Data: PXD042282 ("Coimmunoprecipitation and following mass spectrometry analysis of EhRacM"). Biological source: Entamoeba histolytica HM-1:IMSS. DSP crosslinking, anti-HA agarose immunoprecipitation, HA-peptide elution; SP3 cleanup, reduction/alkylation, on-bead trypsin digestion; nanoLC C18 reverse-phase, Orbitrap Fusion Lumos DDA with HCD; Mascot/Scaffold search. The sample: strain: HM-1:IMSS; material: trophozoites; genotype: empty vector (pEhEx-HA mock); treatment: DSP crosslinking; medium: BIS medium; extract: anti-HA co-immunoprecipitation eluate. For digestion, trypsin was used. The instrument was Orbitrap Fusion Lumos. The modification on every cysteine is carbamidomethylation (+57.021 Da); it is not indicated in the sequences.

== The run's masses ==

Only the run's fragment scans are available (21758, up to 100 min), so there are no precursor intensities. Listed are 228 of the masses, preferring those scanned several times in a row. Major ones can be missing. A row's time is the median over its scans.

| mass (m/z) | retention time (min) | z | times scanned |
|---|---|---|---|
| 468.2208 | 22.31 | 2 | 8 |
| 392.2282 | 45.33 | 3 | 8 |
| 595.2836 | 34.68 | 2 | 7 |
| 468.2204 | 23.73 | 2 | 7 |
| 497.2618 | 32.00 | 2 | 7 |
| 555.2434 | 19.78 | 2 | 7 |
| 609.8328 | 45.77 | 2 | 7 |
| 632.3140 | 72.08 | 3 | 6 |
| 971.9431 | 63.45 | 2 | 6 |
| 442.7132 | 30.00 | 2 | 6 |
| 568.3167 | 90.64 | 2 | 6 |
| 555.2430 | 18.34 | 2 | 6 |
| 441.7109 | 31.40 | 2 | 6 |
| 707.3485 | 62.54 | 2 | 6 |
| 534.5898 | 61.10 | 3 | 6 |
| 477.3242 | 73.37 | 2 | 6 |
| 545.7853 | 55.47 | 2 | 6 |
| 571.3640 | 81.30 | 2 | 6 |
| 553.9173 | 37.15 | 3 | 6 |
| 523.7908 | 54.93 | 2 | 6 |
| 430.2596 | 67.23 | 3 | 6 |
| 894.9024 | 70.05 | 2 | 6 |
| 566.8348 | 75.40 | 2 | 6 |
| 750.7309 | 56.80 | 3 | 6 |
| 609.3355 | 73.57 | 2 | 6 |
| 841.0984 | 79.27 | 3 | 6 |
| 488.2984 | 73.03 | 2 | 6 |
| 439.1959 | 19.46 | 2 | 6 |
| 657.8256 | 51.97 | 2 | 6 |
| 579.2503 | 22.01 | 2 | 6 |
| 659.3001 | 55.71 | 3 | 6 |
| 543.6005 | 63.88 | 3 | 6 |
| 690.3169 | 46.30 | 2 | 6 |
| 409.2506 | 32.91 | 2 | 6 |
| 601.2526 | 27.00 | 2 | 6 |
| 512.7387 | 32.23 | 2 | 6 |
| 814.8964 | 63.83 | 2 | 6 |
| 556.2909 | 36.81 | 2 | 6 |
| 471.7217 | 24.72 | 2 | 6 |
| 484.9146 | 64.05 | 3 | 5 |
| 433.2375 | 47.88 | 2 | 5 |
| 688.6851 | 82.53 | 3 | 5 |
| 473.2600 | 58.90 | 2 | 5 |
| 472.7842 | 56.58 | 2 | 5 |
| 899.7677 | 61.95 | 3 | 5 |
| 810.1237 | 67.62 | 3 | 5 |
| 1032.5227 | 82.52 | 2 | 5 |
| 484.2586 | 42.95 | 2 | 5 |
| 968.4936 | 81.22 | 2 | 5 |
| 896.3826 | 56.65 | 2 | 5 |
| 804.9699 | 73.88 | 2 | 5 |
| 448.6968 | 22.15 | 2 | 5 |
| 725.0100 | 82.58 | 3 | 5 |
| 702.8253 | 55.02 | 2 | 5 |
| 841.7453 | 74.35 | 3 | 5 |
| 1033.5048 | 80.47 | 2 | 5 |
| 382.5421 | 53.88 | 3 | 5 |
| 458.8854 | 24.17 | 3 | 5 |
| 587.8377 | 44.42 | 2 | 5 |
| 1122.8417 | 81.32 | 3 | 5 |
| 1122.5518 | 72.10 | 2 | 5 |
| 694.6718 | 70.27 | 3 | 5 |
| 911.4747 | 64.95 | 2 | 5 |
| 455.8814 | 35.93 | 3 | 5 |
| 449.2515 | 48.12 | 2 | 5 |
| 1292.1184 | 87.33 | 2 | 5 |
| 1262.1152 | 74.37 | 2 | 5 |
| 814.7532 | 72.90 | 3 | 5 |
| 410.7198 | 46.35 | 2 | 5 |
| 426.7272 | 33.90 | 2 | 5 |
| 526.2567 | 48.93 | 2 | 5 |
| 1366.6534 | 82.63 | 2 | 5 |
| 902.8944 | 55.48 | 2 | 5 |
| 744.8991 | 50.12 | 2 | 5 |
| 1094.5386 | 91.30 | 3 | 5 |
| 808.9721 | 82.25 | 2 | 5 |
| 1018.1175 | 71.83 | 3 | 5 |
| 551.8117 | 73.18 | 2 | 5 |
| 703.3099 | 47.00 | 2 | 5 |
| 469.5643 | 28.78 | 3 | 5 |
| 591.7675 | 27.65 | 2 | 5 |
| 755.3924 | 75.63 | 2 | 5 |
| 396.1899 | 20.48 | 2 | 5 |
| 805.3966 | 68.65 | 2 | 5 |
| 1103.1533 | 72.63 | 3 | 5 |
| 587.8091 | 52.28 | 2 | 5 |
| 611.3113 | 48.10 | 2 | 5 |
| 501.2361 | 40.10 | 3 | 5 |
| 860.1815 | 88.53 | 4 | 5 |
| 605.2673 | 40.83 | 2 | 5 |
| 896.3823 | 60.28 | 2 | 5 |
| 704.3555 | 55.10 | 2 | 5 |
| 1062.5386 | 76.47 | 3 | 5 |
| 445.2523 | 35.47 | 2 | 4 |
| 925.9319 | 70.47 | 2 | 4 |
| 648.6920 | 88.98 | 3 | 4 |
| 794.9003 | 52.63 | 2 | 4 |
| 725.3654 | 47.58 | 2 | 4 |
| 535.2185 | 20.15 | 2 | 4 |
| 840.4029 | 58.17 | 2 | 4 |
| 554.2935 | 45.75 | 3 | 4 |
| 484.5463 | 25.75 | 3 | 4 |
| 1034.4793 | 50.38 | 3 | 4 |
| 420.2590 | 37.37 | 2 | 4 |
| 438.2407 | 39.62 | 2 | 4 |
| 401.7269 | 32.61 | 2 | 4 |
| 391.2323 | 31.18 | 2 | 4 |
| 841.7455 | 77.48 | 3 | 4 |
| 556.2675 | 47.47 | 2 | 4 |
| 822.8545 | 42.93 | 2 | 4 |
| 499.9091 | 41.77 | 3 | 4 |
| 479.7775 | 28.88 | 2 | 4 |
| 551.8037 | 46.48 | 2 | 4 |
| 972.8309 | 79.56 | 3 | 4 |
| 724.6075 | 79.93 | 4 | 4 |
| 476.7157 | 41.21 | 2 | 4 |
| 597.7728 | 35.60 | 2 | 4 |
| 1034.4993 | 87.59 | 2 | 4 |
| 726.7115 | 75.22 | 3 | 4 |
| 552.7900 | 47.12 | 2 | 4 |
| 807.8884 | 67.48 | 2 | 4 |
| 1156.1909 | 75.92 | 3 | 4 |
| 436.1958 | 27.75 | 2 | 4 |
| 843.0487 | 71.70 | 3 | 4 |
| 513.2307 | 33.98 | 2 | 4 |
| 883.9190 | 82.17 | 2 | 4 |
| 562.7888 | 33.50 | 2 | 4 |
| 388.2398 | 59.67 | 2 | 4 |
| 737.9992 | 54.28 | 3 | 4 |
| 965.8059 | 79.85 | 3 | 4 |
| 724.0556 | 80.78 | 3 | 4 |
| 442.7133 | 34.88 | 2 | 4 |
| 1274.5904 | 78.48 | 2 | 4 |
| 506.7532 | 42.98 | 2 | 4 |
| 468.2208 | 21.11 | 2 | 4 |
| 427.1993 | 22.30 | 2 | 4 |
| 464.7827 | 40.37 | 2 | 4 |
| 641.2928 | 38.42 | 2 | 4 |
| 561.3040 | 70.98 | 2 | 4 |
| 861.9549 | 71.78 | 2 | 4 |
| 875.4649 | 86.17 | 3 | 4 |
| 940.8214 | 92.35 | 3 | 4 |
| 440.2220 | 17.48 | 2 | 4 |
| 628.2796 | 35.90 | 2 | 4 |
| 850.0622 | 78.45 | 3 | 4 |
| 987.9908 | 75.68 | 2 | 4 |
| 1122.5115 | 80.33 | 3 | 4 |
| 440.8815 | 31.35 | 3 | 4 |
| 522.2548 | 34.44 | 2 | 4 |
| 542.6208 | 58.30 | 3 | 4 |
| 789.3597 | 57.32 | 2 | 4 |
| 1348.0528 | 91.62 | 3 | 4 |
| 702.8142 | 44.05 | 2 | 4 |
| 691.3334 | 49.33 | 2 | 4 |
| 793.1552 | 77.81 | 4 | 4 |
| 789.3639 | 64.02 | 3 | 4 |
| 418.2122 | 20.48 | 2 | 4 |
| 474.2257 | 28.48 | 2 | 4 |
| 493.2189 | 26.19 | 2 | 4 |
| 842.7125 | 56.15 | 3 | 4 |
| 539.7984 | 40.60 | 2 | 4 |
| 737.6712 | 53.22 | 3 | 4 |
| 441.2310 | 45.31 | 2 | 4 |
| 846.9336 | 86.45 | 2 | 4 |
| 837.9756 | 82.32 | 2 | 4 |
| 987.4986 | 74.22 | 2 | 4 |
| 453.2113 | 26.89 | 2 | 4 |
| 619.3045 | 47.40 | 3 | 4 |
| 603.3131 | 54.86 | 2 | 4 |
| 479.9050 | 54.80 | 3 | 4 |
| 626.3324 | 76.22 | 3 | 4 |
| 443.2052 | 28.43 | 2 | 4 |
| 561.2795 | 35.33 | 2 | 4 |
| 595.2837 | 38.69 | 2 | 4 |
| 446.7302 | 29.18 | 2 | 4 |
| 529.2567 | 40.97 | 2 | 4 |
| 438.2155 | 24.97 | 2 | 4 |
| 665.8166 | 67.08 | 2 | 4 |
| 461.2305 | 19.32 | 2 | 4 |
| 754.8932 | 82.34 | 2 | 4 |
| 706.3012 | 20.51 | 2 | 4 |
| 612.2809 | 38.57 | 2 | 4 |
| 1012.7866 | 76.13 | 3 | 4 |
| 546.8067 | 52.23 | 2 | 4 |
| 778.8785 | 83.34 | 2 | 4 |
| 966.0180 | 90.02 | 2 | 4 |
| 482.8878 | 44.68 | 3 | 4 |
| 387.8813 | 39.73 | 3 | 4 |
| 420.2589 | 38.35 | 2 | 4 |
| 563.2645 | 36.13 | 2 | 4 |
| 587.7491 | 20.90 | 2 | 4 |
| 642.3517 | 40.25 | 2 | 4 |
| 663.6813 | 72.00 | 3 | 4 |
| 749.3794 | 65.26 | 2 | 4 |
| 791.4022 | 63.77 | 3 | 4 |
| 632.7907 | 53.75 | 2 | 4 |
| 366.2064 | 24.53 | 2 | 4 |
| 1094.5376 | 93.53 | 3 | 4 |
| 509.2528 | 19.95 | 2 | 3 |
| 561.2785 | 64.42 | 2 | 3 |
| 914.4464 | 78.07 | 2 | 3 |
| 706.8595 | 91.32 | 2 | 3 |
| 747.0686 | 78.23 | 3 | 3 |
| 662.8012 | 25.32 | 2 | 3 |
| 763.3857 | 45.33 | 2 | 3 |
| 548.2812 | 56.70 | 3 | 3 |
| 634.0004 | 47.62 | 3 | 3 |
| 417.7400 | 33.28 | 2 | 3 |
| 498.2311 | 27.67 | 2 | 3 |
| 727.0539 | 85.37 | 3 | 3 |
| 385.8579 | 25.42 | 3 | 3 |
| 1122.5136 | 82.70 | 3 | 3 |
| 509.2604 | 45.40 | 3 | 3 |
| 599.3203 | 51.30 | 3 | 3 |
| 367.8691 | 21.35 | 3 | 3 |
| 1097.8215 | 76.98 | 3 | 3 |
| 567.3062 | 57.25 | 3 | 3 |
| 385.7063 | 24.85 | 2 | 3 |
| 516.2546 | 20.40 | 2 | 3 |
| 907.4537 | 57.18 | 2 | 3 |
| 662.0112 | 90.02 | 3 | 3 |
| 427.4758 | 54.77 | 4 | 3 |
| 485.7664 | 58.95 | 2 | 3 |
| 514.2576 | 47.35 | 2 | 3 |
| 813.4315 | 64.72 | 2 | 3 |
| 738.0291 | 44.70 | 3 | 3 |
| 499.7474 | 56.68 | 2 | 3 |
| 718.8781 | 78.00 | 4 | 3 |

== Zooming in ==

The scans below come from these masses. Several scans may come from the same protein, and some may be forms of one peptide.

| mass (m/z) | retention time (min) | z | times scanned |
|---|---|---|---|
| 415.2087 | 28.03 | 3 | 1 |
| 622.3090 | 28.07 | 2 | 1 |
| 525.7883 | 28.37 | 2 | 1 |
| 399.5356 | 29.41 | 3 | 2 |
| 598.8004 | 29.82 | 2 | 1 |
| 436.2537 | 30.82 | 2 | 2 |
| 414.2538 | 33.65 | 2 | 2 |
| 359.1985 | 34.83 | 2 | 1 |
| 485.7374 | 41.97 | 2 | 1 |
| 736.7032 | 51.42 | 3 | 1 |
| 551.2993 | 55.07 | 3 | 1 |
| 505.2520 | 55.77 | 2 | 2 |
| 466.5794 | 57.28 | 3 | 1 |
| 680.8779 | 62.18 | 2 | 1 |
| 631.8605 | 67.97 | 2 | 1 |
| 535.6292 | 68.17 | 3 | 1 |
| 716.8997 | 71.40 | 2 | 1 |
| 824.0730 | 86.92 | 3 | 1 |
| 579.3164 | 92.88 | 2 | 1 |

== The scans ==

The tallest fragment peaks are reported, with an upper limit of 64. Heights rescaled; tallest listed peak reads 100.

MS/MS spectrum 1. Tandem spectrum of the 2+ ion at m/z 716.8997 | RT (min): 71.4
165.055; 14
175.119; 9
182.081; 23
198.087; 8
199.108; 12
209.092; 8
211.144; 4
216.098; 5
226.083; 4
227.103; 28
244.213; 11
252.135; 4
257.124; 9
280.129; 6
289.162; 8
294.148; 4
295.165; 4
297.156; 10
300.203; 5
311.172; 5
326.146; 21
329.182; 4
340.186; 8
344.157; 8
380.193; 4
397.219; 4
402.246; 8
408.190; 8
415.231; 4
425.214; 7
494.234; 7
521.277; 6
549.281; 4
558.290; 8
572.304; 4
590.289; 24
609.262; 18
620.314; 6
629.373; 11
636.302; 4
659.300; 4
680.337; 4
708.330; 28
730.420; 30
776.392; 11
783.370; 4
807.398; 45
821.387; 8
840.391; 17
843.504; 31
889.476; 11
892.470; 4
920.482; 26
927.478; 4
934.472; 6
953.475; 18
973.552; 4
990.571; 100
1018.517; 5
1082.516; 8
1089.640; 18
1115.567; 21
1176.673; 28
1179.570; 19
Peptide candidates: {"GAQSVFLTNIINR": "99%"}
From: aspartyl aminopeptidase (EHI_106690, C4MBI8)
Explained peaks: y1 (175.119), b3 (257.124), y2 (289.162), int(LTN-18) (311.172), b4-18 (326.146), int(LTN) (329.182), b4 (344.157), y3 (402.246), b5-18 (425.214), b6 (590.289), y5 (629.373), y6 (730.420), y7 (843.504), y8-17 (973.552), y8 (990.571), y9 (1089.640), y10 (1176.673)

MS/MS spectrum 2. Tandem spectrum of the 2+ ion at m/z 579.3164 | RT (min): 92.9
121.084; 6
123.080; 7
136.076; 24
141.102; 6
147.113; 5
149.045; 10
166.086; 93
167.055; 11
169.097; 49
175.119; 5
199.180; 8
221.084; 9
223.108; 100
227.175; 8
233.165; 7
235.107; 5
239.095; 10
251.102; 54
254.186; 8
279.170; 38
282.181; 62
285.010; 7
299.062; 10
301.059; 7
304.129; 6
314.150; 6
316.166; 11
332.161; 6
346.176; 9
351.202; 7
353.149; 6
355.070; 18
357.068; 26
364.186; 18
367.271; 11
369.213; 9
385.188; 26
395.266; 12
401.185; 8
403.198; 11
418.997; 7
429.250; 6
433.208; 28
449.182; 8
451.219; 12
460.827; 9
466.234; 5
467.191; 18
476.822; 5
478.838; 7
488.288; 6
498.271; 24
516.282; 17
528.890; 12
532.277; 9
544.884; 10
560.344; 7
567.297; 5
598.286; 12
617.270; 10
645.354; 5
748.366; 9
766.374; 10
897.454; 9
Peptide candidates: {"SYISFPAIIF": "99%"}
From: aspartyl aminopeptidase (EHI_106690, C4MBI8)
Explained peaks: imm Y (136.076), int(PA-28) (141.102), y1 (166.086), int(PA) (169.097), int(II-28) (199.180), a2 (223.108), int(II) (227.175), int(SF) (235.107), b2 (251.102), y2 (279.170), int(PAI) (282.181), int(SFP-18) (314.150), int(FPA) (316.166), int(SFP) (332.161), b3-18 (346.176), b3 (364.186), int(PAII) (395.266), int(SFPA) (403.198), int(FPAI) (429.250), b4-18 (433.208), b4 (451.219), y5 (560.344), b5 (598.286), b7-18 (748.366), b7 (766.374)

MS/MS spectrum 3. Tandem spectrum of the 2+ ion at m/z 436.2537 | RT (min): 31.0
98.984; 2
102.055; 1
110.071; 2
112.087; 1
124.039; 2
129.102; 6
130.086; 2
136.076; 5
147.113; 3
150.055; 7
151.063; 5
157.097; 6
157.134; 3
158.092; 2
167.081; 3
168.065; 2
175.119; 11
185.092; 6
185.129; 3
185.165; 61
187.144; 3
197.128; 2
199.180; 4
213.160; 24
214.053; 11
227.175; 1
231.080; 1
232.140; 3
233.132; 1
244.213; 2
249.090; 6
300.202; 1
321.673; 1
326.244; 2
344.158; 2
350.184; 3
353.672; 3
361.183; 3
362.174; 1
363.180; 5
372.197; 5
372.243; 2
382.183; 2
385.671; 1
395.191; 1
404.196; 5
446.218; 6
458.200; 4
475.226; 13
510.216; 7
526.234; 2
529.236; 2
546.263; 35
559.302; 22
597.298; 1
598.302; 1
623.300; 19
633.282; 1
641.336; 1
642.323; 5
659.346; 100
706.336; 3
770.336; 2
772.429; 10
Peptide candidates: {"VILANGER": "99%"}
From: aspartyl aminopeptidase (EHI_106690, C4MBI8)
Explained peaks: imm E (102.055), imm R-17 (112.087), int(LA-28) (157.134), y1-17 (158.092), y1 (175.119), int(LA) (185.129), a2 (185.165), int(IL-28) (199.180), b2 (213.160), int(IL) (227.175), b3 (326.244), y3-17 (344.158), y3 (361.183), y4-17 (458.200), y4 (475.226), y5-17 (529.236), y5 (546.263), y6-18 (641.336), y6-17 (642.323), y6 (659.346), y7 (772.429)
Probably co-isolated: TM[Oxidation]LM[Oxidation]MGR/2 at m/z 436.20, with y2 (232.140), b2 (249.090), b3 (362.174), y3 (363.180), y4 (510.216), y5 (623.300), y6 (770.336)

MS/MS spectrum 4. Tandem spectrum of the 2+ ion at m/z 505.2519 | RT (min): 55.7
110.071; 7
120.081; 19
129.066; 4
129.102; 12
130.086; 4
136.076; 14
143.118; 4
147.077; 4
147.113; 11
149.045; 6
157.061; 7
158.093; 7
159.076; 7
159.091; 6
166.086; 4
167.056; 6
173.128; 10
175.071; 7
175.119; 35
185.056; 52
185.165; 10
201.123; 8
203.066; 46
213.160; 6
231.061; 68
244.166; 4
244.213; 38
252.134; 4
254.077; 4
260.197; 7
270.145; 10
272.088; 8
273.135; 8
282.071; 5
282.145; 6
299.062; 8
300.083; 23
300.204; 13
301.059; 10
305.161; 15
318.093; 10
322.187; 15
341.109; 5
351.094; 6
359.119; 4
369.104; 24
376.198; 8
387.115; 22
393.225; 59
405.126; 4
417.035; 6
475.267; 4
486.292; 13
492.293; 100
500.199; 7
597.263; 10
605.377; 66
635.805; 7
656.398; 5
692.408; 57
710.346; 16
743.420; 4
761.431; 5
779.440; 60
Peptide candidates: {"DDSSLVAFR": "99%"}
From: aspartyl aminopeptidase (EHI_106690, C4MBI8)
Explained peaks: imm F (120.081), int(SS-28) (147.077), int(SS-18) (157.061), y1-17 (158.093), int(SL-28) (173.128), int(SS) (175.071), y1 (175.119), int(LV-28) (185.165), int(SL) (201.123), a2 (203.066), int(LV) (213.160), b2 (231.061), b3-18 (300.083), y2-17 (305.161), b3 (318.093), y2 (322.187), y3-17 (376.198), b4-18 (387.115), y3 (393.225), b4 (405.126), y4-17 (475.267), y4 (492.293), b5-18 (500.199), y5 (605.377), y6 (692.408), y7-18 (761.431), y7 (779.440)

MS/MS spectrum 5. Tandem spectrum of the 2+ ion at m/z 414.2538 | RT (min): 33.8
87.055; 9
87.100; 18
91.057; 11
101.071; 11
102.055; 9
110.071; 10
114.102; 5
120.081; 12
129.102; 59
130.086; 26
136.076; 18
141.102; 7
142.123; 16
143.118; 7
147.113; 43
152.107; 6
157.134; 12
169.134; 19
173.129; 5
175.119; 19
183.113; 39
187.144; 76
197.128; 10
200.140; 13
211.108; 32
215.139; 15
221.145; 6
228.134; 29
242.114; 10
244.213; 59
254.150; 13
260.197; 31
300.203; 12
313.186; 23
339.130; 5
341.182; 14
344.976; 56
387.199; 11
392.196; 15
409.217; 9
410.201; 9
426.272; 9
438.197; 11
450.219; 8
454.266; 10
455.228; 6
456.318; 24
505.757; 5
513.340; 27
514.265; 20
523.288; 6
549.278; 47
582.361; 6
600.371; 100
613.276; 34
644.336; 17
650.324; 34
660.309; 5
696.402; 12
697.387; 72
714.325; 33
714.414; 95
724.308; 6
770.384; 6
Peptide candidates: {"LNSGPVLK": "99%"}
From: aspartyl aminopeptidase (EHI_106690, C4MBI8)
Explained peaks: imm N (87.055), y1-18 (129.102), y1-17 (130.086), y1 (147.113), a2 (200.140), b2-17 (211.108), b2 (228.134), int(SGP) (242.114), int(GPV) (254.150), y2 (260.197), int(SGPV) (341.182), y4 (456.318), y5 (513.340), y6-18 (582.361), y6 (600.371), y7-18 (696.402), y7-17 (697.387), y7 (714.414)

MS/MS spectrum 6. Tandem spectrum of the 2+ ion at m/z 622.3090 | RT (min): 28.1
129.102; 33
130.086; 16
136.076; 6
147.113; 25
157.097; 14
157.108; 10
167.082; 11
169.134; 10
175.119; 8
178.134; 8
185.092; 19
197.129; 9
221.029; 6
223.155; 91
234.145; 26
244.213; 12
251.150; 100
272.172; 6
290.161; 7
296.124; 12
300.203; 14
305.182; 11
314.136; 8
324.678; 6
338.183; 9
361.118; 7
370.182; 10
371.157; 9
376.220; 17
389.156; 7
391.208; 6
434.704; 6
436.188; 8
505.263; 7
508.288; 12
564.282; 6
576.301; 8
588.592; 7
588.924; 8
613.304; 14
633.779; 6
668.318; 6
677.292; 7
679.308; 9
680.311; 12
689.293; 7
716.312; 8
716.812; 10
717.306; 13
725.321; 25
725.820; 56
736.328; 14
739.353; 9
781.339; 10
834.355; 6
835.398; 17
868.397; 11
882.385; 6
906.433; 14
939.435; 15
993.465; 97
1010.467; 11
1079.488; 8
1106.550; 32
Peptide candidates: {"HLSAVCAEAASK": "99%"}
From: aspartyl aminopeptidase (EHI_106690, C4MBI8)
Explained peaks: y1-18 (129.102), y1-17 (130.086), y1 (147.113), a2 (223.155), y2 (234.145), b2 (251.150), y3 (305.182), b3 (338.183), int(CAE) (361.118), b7^2 (370.182), y4 (376.220), b4-18 (391.208), b8^2 (434.704), y5 (505.263), b5 (508.288), y6 (576.301), prec-18^2 (613.304), b6 (668.318), y7 (736.328), b7 (739.353), y8 (835.398), b8 (868.397), y9 (906.433), b9 (939.435), y10 (993.465), b10 (1010.467), b11-18 (1079.488), y11 (1106.550)

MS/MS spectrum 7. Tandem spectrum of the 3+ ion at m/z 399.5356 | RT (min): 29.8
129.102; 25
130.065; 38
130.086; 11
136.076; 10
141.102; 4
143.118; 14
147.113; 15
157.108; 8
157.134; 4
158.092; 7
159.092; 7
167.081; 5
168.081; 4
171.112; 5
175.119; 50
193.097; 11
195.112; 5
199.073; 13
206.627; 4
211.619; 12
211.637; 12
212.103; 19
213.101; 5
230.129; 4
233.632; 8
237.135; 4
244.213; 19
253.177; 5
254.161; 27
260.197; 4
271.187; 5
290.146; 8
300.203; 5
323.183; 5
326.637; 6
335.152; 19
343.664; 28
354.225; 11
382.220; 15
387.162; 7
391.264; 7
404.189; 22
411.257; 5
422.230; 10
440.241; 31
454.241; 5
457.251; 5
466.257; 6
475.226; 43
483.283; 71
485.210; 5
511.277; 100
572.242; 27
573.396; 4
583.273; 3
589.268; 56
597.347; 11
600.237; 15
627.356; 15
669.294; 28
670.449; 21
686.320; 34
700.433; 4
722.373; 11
Peptide candidates: {"RPWAPNANDR": "99%"}
From: Amoebiasin-1 (ICP1, Q6KCA4)
Explained peaks: y1-18 (157.108), y1-17 (158.092), imm W (159.092), y1 (175.119), b3-18^2 (211.619), int(PN) (212.103), b2-17 (237.135), b2 (254.161), y2 (290.146), y6-17^2 (335.152), y6^2 (343.664), y3-17 (387.162), y3 (404.189), b3-18 (422.230), b3 (440.241), y4 (475.226), a4 (483.283), b4 (511.277), y5-17 (572.242), y5 (589.268), y6-17 (669.294), y6 (686.320), b6 (722.373)

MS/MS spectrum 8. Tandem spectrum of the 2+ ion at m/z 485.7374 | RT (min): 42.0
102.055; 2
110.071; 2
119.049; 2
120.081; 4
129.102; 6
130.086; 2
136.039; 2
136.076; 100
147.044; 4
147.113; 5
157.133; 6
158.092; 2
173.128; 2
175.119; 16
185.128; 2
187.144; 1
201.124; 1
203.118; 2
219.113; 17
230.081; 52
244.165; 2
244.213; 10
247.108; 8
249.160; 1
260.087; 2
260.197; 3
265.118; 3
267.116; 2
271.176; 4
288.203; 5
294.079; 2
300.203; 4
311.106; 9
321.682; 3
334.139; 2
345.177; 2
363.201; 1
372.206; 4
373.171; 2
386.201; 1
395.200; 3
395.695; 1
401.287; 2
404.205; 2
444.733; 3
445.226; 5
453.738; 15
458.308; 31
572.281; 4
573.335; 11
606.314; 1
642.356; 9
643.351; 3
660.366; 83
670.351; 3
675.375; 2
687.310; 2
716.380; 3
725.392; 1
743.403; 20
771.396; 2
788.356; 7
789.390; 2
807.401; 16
Peptide candidates: {"YM[Oxidation]SDGLLR": "99%"}
From: aspartyl aminopeptidase (EHI_106690, C4MBI8)
Explained peaks: imm Y (136.076), y1-17 (158.092), y1 (175.119), b2-64 (247.108), int(SDG) (260.087), y2-17 (271.176), y2 (288.203), b2 (311.106), y6-18^2 (321.682), b3-64 (334.139), y7-64^2 (372.206), int(SDGL) (373.171), y7-18^2 (395.200), y7-17^2 (395.695), y3 (401.287), y7^2 (404.205), prec-64^2 (453.738), y4 (458.308), y5 (573.335), y6-18 (642.356), y6 (660.366), y7-64 (743.403), y7-18 (789.390), y7 (807.401)

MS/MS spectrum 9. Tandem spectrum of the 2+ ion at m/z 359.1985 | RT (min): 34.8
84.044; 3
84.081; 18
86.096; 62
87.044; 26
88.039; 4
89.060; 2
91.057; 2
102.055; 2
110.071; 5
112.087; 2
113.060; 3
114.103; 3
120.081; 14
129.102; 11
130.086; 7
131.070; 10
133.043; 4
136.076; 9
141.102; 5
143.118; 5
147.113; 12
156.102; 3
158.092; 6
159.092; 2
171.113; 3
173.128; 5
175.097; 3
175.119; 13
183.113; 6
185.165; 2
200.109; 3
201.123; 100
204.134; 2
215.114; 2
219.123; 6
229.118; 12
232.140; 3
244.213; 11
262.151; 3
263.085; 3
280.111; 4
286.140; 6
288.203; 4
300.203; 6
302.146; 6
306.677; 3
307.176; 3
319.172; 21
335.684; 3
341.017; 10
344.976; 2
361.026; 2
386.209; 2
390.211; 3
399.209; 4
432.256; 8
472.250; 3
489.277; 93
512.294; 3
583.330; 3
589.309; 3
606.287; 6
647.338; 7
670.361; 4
Peptide candidates: {"DLGISGR": "98%"}
From: aspartyl aminopeptidase (EHI_106690, C4MBI8)
Explained peaks: imm L/I (86.096), a1 (88.039), imm R-17 (112.087), int(LG-28) (143.118), y1-17 (158.092), int(LG) (171.113), y1 (175.119), a2 (201.123), y2-17 (215.114), b2 (229.118), y2 (232.140), b3 (286.140), y3-17 (302.146), y3 (319.172), y4 (432.256), y5-17 (472.250), y5 (489.277)

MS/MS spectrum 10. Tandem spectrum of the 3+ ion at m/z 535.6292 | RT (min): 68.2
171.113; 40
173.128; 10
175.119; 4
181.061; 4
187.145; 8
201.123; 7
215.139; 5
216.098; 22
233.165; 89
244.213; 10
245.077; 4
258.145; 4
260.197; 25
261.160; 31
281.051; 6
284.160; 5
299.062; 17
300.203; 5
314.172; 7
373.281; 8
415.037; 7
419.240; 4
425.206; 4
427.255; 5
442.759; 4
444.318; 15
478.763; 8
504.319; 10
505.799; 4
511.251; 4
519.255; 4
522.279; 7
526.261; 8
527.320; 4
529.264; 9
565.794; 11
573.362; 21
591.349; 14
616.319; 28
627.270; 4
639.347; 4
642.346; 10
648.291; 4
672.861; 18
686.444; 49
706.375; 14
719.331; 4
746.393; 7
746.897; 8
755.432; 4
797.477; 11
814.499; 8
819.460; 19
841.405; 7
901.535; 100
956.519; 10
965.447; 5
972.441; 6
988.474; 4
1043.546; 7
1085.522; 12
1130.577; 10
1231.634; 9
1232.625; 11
Peptide candidates: {"IFITSSHLDSPFLK": "99%"}
From: aspartyl aminopeptidase (EHI_106690, C4MBI8)
Explained peaks: a2 (233.165), y2 (260.197), b2 (261.160), y8^2 (478.763), y4 (504.319), y9^2 (522.279), y10^2 (565.794), y5 (591.349), y11^2 (616.319), y12^2 (672.861), y6 (706.375), y13^2 (746.393), y13^2 M+1 (746.897), y7 (819.460), y8 (956.519), y9 (1043.546), y10 (1130.577), y11 (1231.634)
Probably co-isolated: AVSQLEALLK/2 at m/z 536.33, with b2 (171.113), b3 (258.145), y3 (373.281), y4 (444.318), y5 (573.362), y6 (686.444), y7 (814.499), y8 (901.535)

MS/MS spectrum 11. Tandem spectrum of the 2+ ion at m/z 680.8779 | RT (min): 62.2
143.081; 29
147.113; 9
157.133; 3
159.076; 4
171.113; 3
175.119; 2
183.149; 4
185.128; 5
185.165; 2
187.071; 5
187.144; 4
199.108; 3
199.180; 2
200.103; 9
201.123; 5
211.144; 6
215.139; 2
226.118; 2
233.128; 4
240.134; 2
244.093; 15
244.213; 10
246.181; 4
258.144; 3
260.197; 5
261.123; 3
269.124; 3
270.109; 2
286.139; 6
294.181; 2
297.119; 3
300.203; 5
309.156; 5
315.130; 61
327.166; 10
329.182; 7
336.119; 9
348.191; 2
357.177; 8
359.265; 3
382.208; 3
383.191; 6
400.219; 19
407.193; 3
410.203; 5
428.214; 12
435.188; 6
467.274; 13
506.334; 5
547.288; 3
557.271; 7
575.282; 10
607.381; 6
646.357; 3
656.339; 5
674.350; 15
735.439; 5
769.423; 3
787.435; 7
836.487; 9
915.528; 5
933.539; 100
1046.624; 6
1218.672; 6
Peptide candidates: {"AAGDIPTQTFVLK": "99%"}
From: aspartyl aminopeptidase (EHI_106690, C4MBI8)
Explained peaks: b2 (143.081), y1 (147.113), int(PT-28) (171.113), int(IP-28) (183.149), int(PT) (199.108), b3 (200.103), int(IP) (211.144), int(AGD) (244.093), y2 (260.197), int(GDI) (286.139), b4-18 (297.119), int(PTQ-18) (309.156), b4 (315.130), int(PTQ) (327.166), int(TFV) (348.191), int(AGDI) (357.177), y3 (359.265), int(GDIP) (383.191), a5 (400.219), b5-18 (410.203), b5 (428.214), y8^2 (467.274), y4 (506.334), int(PTQTF) (575.282), y5 (607.381), int(PTQTFV) (674.350), y6 (735.439), y7 (836.487), y8-18 (915.528), y8 (933.539), y9 (1046.624), y11 (1218.672)

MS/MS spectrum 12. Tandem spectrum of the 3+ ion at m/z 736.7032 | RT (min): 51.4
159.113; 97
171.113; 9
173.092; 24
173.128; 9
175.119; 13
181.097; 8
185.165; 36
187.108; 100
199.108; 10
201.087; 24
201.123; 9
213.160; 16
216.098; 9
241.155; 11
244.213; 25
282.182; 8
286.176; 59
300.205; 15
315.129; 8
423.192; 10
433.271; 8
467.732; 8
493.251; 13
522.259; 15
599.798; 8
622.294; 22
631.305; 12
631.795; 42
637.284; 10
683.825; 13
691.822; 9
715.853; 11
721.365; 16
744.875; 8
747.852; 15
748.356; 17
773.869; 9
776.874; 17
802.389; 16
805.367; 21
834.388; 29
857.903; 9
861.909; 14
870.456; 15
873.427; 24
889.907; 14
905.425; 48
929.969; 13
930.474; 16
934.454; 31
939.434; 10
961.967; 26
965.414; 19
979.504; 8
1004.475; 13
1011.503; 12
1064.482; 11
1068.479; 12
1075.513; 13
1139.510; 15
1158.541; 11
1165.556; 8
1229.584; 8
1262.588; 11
Peptide candidates: {"SVVLSIDGAHASHPTVDVM[Oxidation]EK": "99%"}
From: aspartyl aminopeptidase (EHI_106690, C4MBI8)
Explained peaks: a2 (159.113), int(PT-28) (171.113), int(LS-28) (173.128), int(PT-18) (181.097), int(VL-28) (185.165), b2 (187.108), int(PT) (199.108), int(LS) (201.123), int(VL) (213.160), b3 (286.176), y3 (423.192), y8^2 (467.732), y4 (522.259), y5 (637.284), y12^2 (683.825), y14-64^2 (715.853), y14^2 (747.852), y14^2 M+1 (748.356), y15^2 (805.367), y16^2 (861.909), y8-64 (870.456), y17-64^2 (873.427), y17^2 (905.425), y18-64^2 (929.969), y18-64^2 M+1 (930.474), y8 (934.454), y18^2 (961.967), y19-64^2 (979.504), y19^2 (1011.503), y10 (1158.541), y11 (1229.584)
Probably co-isolated: AENTQDGIDKAEAM[Oxidation]VEFNGR/3 at m/z 737.67, with y1 (175.119), b2 (201.087), b3 (315.129), y4 (493.251), y5 (622.294), y6 (721.365), y8 (939.434), y9 (1068.479), y10 (1139.510)

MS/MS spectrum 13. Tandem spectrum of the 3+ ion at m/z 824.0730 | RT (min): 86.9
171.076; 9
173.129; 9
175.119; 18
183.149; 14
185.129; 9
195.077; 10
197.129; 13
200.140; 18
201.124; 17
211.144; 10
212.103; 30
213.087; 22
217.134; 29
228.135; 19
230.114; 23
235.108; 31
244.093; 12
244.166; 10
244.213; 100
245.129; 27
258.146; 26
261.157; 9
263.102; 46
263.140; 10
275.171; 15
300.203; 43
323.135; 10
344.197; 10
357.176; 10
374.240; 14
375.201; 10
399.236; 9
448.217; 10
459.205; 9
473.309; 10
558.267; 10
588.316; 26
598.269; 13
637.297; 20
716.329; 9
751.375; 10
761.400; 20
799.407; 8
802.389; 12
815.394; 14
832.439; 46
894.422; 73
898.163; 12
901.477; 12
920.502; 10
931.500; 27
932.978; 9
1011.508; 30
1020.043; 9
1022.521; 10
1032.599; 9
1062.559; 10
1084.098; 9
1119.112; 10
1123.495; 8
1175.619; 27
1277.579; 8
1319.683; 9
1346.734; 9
Peptide candidates: {"DFINFLNEASGSPFVACQVVQK": "90%"}
From: aspartyl aminopeptidase (EHI_106690, C4MBI8)
Explained peaks: a2 (235.108), y2-17 (258.146), b2 (263.102), y2 (275.171), int(PFV) (344.197), int(LNE) (357.176), y3 (374.240), int(FIN) (375.201), int(VACQ) (459.205), y4 (473.309), y10^2 (588.316), b5 (637.297), y6 (761.400), y7-17 (815.394), y7 (832.439), y8 (931.500), y10 (1175.619), b12-18 (1277.579), y12 (1319.683)

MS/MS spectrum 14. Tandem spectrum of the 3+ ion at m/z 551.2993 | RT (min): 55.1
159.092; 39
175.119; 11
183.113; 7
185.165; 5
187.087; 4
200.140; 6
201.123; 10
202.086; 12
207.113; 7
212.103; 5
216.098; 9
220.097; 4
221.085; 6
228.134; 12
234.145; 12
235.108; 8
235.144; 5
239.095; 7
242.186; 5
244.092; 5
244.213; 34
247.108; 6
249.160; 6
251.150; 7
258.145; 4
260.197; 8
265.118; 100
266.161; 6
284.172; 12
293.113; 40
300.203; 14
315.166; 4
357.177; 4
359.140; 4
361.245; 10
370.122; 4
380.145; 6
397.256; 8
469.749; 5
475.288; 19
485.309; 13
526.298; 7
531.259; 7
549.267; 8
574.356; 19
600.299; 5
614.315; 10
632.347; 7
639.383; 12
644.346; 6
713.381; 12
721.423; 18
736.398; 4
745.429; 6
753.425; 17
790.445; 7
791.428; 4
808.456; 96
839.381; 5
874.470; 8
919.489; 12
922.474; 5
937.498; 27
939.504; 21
Peptide candidates: {"LKENEVWNLELHK": "99%"}
From: aspartyl aminopeptidase (EHI_106690, C4MBI8)
Explained peaks: imm W (159.092), b2 (242.186), y2-18 (266.161), y2 (284.172), y3 (397.256), y4 (526.298), b5 (614.315), y5 (639.383), b6 (713.381), y6-17 (736.398), y6 (753.425), y7-17 (922.474), y7 (939.504)
Probably co-isolated: YESFVNTLK/2 at m/z 550.79, with y2 (260.197), b2 (293.113), y3 (361.245), b3 (380.145), y4 (475.288), y5 (574.356), y6 (721.423), y7 (808.456), y8 (937.498)

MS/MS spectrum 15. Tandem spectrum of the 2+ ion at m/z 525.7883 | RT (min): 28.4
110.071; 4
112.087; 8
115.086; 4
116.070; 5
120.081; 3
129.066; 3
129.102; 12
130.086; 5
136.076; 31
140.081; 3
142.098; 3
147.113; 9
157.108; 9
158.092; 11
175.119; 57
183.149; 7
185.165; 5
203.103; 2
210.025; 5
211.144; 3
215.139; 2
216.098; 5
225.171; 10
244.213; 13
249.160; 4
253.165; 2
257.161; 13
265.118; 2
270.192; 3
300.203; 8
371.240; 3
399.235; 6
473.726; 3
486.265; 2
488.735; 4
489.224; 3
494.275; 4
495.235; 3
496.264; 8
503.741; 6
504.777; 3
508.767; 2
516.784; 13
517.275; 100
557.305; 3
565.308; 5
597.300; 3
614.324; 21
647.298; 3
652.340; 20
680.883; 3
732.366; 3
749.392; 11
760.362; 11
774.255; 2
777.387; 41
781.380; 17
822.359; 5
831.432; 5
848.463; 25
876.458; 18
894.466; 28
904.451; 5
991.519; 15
Peptide candidates: {"RLESAGYVR": "99%"}
From: aspartyl aminopeptidase (EHI_106690, C4MBI8)
Explained peaks: imm R-17 (112.087), int(AG) (129.066), imm Y (136.076), y1-18 (157.108), y1-17 (158.092), y1 (175.119), int(SAG) (216.098), b2-17 (253.165), y2-17 (257.161), b2 (270.192), a3 (371.240), b3 (399.235), b4 (486.265), y4 (494.275), prec-18^2 (516.784), prec-17^2 (517.275), b5 (557.305), y5 (565.308), b6-17 (597.300), b6 (614.324), y6 (652.340), a7 (749.392), b7-17 (760.362), b7 (777.387), y7 (781.380), a8 (848.463), b8 (876.458), y8 (894.466)

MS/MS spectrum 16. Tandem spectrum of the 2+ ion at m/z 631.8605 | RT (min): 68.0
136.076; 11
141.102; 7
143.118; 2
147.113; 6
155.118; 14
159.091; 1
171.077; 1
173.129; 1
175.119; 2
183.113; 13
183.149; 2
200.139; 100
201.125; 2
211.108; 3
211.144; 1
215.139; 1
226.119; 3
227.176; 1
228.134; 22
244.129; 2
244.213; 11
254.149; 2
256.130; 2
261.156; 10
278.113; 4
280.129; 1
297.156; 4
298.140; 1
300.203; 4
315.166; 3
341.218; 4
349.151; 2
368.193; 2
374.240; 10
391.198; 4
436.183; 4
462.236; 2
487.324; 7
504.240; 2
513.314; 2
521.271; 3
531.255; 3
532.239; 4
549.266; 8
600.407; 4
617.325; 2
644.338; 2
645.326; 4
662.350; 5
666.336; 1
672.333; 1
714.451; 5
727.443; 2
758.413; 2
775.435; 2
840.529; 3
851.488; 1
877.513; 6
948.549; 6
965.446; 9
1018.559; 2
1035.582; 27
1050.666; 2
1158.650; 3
Peptide candidates: {"NISAYNLLLNK": "99%"}
From: aspartyl aminopeptidase (EHI_106690, C4MBI8)
Explained peaks: imm Y (136.076), y1 (147.113), int(IS-28) (173.129), int(IS-18) (183.113), a2 (200.139), int(IS) (201.125), b2-17 (211.108), int(LL) (227.176), b2 (228.134), y2-17 (244.129), y2 (261.156), int(YN) (278.113), b3-18 (297.156), b3-17 (298.140), b3 (315.166), int(NLL) (341.218), int(AYN) (349.151), b4-18 (368.193), y3 (374.240), int(YNL) (391.198), int(SAYN) (436.183), int(AYNL) (462.236), y4 (487.324), a5 (521.271), b5-18 (531.255), b5-17 (532.239), b5 (549.266), y5 (600.407), y6 (714.451), y7 (877.513), y8 (948.549), y9-17 (1018.559), y9 (1035.582)

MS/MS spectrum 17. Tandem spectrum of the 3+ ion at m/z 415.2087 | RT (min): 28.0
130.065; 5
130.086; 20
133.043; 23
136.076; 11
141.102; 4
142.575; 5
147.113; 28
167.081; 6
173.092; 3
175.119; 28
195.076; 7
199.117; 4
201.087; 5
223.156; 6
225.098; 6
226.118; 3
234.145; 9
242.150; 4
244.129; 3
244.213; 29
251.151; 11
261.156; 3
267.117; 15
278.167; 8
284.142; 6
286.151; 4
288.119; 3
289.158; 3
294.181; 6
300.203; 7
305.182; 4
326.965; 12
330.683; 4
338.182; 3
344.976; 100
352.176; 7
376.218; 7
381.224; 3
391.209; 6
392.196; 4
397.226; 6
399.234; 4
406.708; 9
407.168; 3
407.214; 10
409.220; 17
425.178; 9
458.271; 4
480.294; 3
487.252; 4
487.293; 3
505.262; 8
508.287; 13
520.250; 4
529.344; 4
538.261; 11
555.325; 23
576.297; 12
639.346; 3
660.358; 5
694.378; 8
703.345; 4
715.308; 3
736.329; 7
Same neutral mass as scan 6, in a different charge state and at about the same time. Shared peaks include that scan's b5, y1, y2, y3, y4, y5, y6 and y7.
Peptide candidates: {"HLSAVCAEAASK": "99%"}
From: aspartyl aminopeptidase (EHI_106690, C4MBI8)
Explained peaks: y1-17 (130.086), imm C(cam) (133.043), y1 (147.113), a2 (223.156), y2 (234.145), y5-18^2 (244.129), b2 (251.151), y3 (305.182), b3 (338.182), y4 (376.218), a4 (381.224), b4-18 (391.209), b4 (409.220), a5 (480.294), y5-18 (487.252), y5 (505.262), b5 (508.287), y6 (576.297), y7 (736.329)

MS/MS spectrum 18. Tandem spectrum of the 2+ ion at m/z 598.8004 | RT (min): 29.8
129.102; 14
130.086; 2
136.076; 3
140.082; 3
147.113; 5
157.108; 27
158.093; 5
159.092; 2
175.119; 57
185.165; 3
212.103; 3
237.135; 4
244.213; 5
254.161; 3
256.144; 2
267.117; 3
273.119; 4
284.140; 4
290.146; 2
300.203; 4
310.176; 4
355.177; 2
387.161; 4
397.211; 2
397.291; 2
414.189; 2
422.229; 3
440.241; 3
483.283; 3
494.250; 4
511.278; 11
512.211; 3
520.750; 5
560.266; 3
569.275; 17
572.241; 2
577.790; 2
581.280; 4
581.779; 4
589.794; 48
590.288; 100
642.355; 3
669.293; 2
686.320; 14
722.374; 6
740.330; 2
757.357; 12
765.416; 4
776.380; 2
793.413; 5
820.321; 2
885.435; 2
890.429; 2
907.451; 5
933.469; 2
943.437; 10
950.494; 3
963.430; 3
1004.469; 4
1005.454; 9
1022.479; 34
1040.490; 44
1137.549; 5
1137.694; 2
Same neutral mass as scan 7, in a different charge state and at about the same time. Shared peaks include scan 7's b2, b3, b4, b6, y1, y2 and y6.
Peptide candidates: {"RPWAPNANDR": "99%"}
From: Amoebiasin-1 (ICP1, Q6KCA4)
Explained peaks: y1-18 (157.108), y1-17 (158.093), imm W (159.092), y1 (175.119), int(PN) (212.103), b2-17 (237.135), b2 (254.161), int(PW-28) (256.144), y2-17 (273.119), int(PW) (284.140), y2 (290.146), int(PWA) (355.177), y3-17 (387.161), b7^2 (397.211), b3-18 (422.229), b3 (440.241), a4 (483.283), b4-17 (494.250), b4 (511.278), int(PNAND) (512.211), y9^2 (520.750), y5-17 (572.241), prec-18^2 (589.794), prec-17^2 (590.288), y6-17 (669.293), y6 (686.320), b6 (722.374), y7-17 (740.330), y7 (757.357), a7 (765.416), b7-17 (776.380), b7 (793.413), b8-17 (890.429), b8 (907.451), y8 (943.437), b9-18 (1004.469), b9-17 (1005.454), b9 (1022.479), y9 (1040.490)

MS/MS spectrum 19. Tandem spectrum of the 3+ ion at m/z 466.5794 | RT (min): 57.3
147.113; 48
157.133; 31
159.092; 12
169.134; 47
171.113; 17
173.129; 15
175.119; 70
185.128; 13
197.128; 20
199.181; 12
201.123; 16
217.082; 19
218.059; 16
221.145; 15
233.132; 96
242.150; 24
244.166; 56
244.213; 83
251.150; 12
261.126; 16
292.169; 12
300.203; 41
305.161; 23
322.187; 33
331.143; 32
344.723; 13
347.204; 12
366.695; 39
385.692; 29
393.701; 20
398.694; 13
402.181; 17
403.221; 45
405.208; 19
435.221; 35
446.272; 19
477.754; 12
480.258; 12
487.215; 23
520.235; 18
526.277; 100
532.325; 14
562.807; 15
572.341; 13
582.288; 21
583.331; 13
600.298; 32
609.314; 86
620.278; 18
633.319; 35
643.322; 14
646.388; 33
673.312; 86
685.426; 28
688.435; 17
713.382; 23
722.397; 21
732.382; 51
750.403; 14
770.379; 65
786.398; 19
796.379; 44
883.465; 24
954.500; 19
Peptide candidates: {"ICGLAIHLDTER": "99%"}
From: aspartyl aminopeptidase (EHI_106690, C4MBI8)
Explained peaks: y1 (175.119), b3 (331.143), y6^2 (385.692), y3 (405.208), y8^2 (477.754), y4 (520.235), y10^2 (562.807), y5 (633.319), y6 (770.379), y7 (883.465), y8 (954.500)
Probably co-isolated: KDQDLIIQSLPK/3 at m/z 466.61, with y1 (147.113), y2 (244.166), b4 (487.215), y5 (572.341), b5 (600.298), y6 (685.426), b6 (713.382)

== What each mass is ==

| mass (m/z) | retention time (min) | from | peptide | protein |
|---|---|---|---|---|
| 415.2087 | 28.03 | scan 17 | HLSAVCAEAASK | aspartyl aminopeptidase (C4MBI8) |
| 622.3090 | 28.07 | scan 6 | HLSAVCAEAASK | aspartyl aminopeptidase (C4MBI8) |
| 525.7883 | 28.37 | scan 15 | RLESAGYVR | aspartyl aminopeptidase (C4MBI8) |
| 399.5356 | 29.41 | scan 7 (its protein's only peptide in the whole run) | RPWAPNANDR | ICP1 (rests on one peptide) |
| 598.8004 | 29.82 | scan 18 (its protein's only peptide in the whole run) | RPWAPNANDR | ICP1 (rests on one peptide) |
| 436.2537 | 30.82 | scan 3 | VILANGER | aspartyl aminopeptidase (C4MBI8) |
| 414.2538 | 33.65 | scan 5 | LNSGPVLK | aspartyl aminopeptidase (C4MBI8) |
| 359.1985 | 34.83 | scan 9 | DLGISGR | aspartyl aminopeptidase (C4MBI8) |
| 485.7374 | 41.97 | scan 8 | YM[Oxidation]SDGLLR | aspartyl aminopeptidase (C4MBI8) |
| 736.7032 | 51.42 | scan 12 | SVVLSIDGAHASHPTVDVM[Oxidation]EK | aspartyl aminopeptidase (C4MBI8) |
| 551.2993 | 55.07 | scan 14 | LKENEVWNLELHK | aspartyl aminopeptidase (C4MBI8) |
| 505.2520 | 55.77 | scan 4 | DDSSLVAFR | aspartyl aminopeptidase (C4MBI8) |
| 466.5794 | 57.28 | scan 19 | ICGLAIHLDTER | aspartyl aminopeptidase (C4MBI8) |
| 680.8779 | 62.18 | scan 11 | AAGDIPTQTFVLK | aspartyl aminopeptidase (C4MBI8) |
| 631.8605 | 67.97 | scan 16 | NISAYNLLLNK | aspartyl aminopeptidase (C4MBI8) |
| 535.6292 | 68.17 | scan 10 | IFITSSHLDSPFLK | aspartyl aminopeptidase (C4MBI8) |
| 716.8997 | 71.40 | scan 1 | GAQSVFLTNIINR | aspartyl aminopeptidase (C4MBI8) |
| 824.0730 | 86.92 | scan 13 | DFINFLNEASGSPFVACQVVQK | aspartyl aminopeptidase (C4MBI8) |
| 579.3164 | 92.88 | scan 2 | SYISFPAIIF | aspartyl aminopeptidase (C4MBI8) |

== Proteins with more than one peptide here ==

- Scans 1, 2, 3, 4, 5, 6, 8, 9, 10, 11, 12, 13, 14, 15, 16, 17 and 19: 16 peptides of aspartyl aminopeptidase (EHI_106690, C4MBI8). These scans cover residues 7-50, 57-65, 75-88, 120-134, 146-157, 166-188, 271-283, 304-324, 330-337, 344-351, 357-369 and 422-431 of its 431 residues.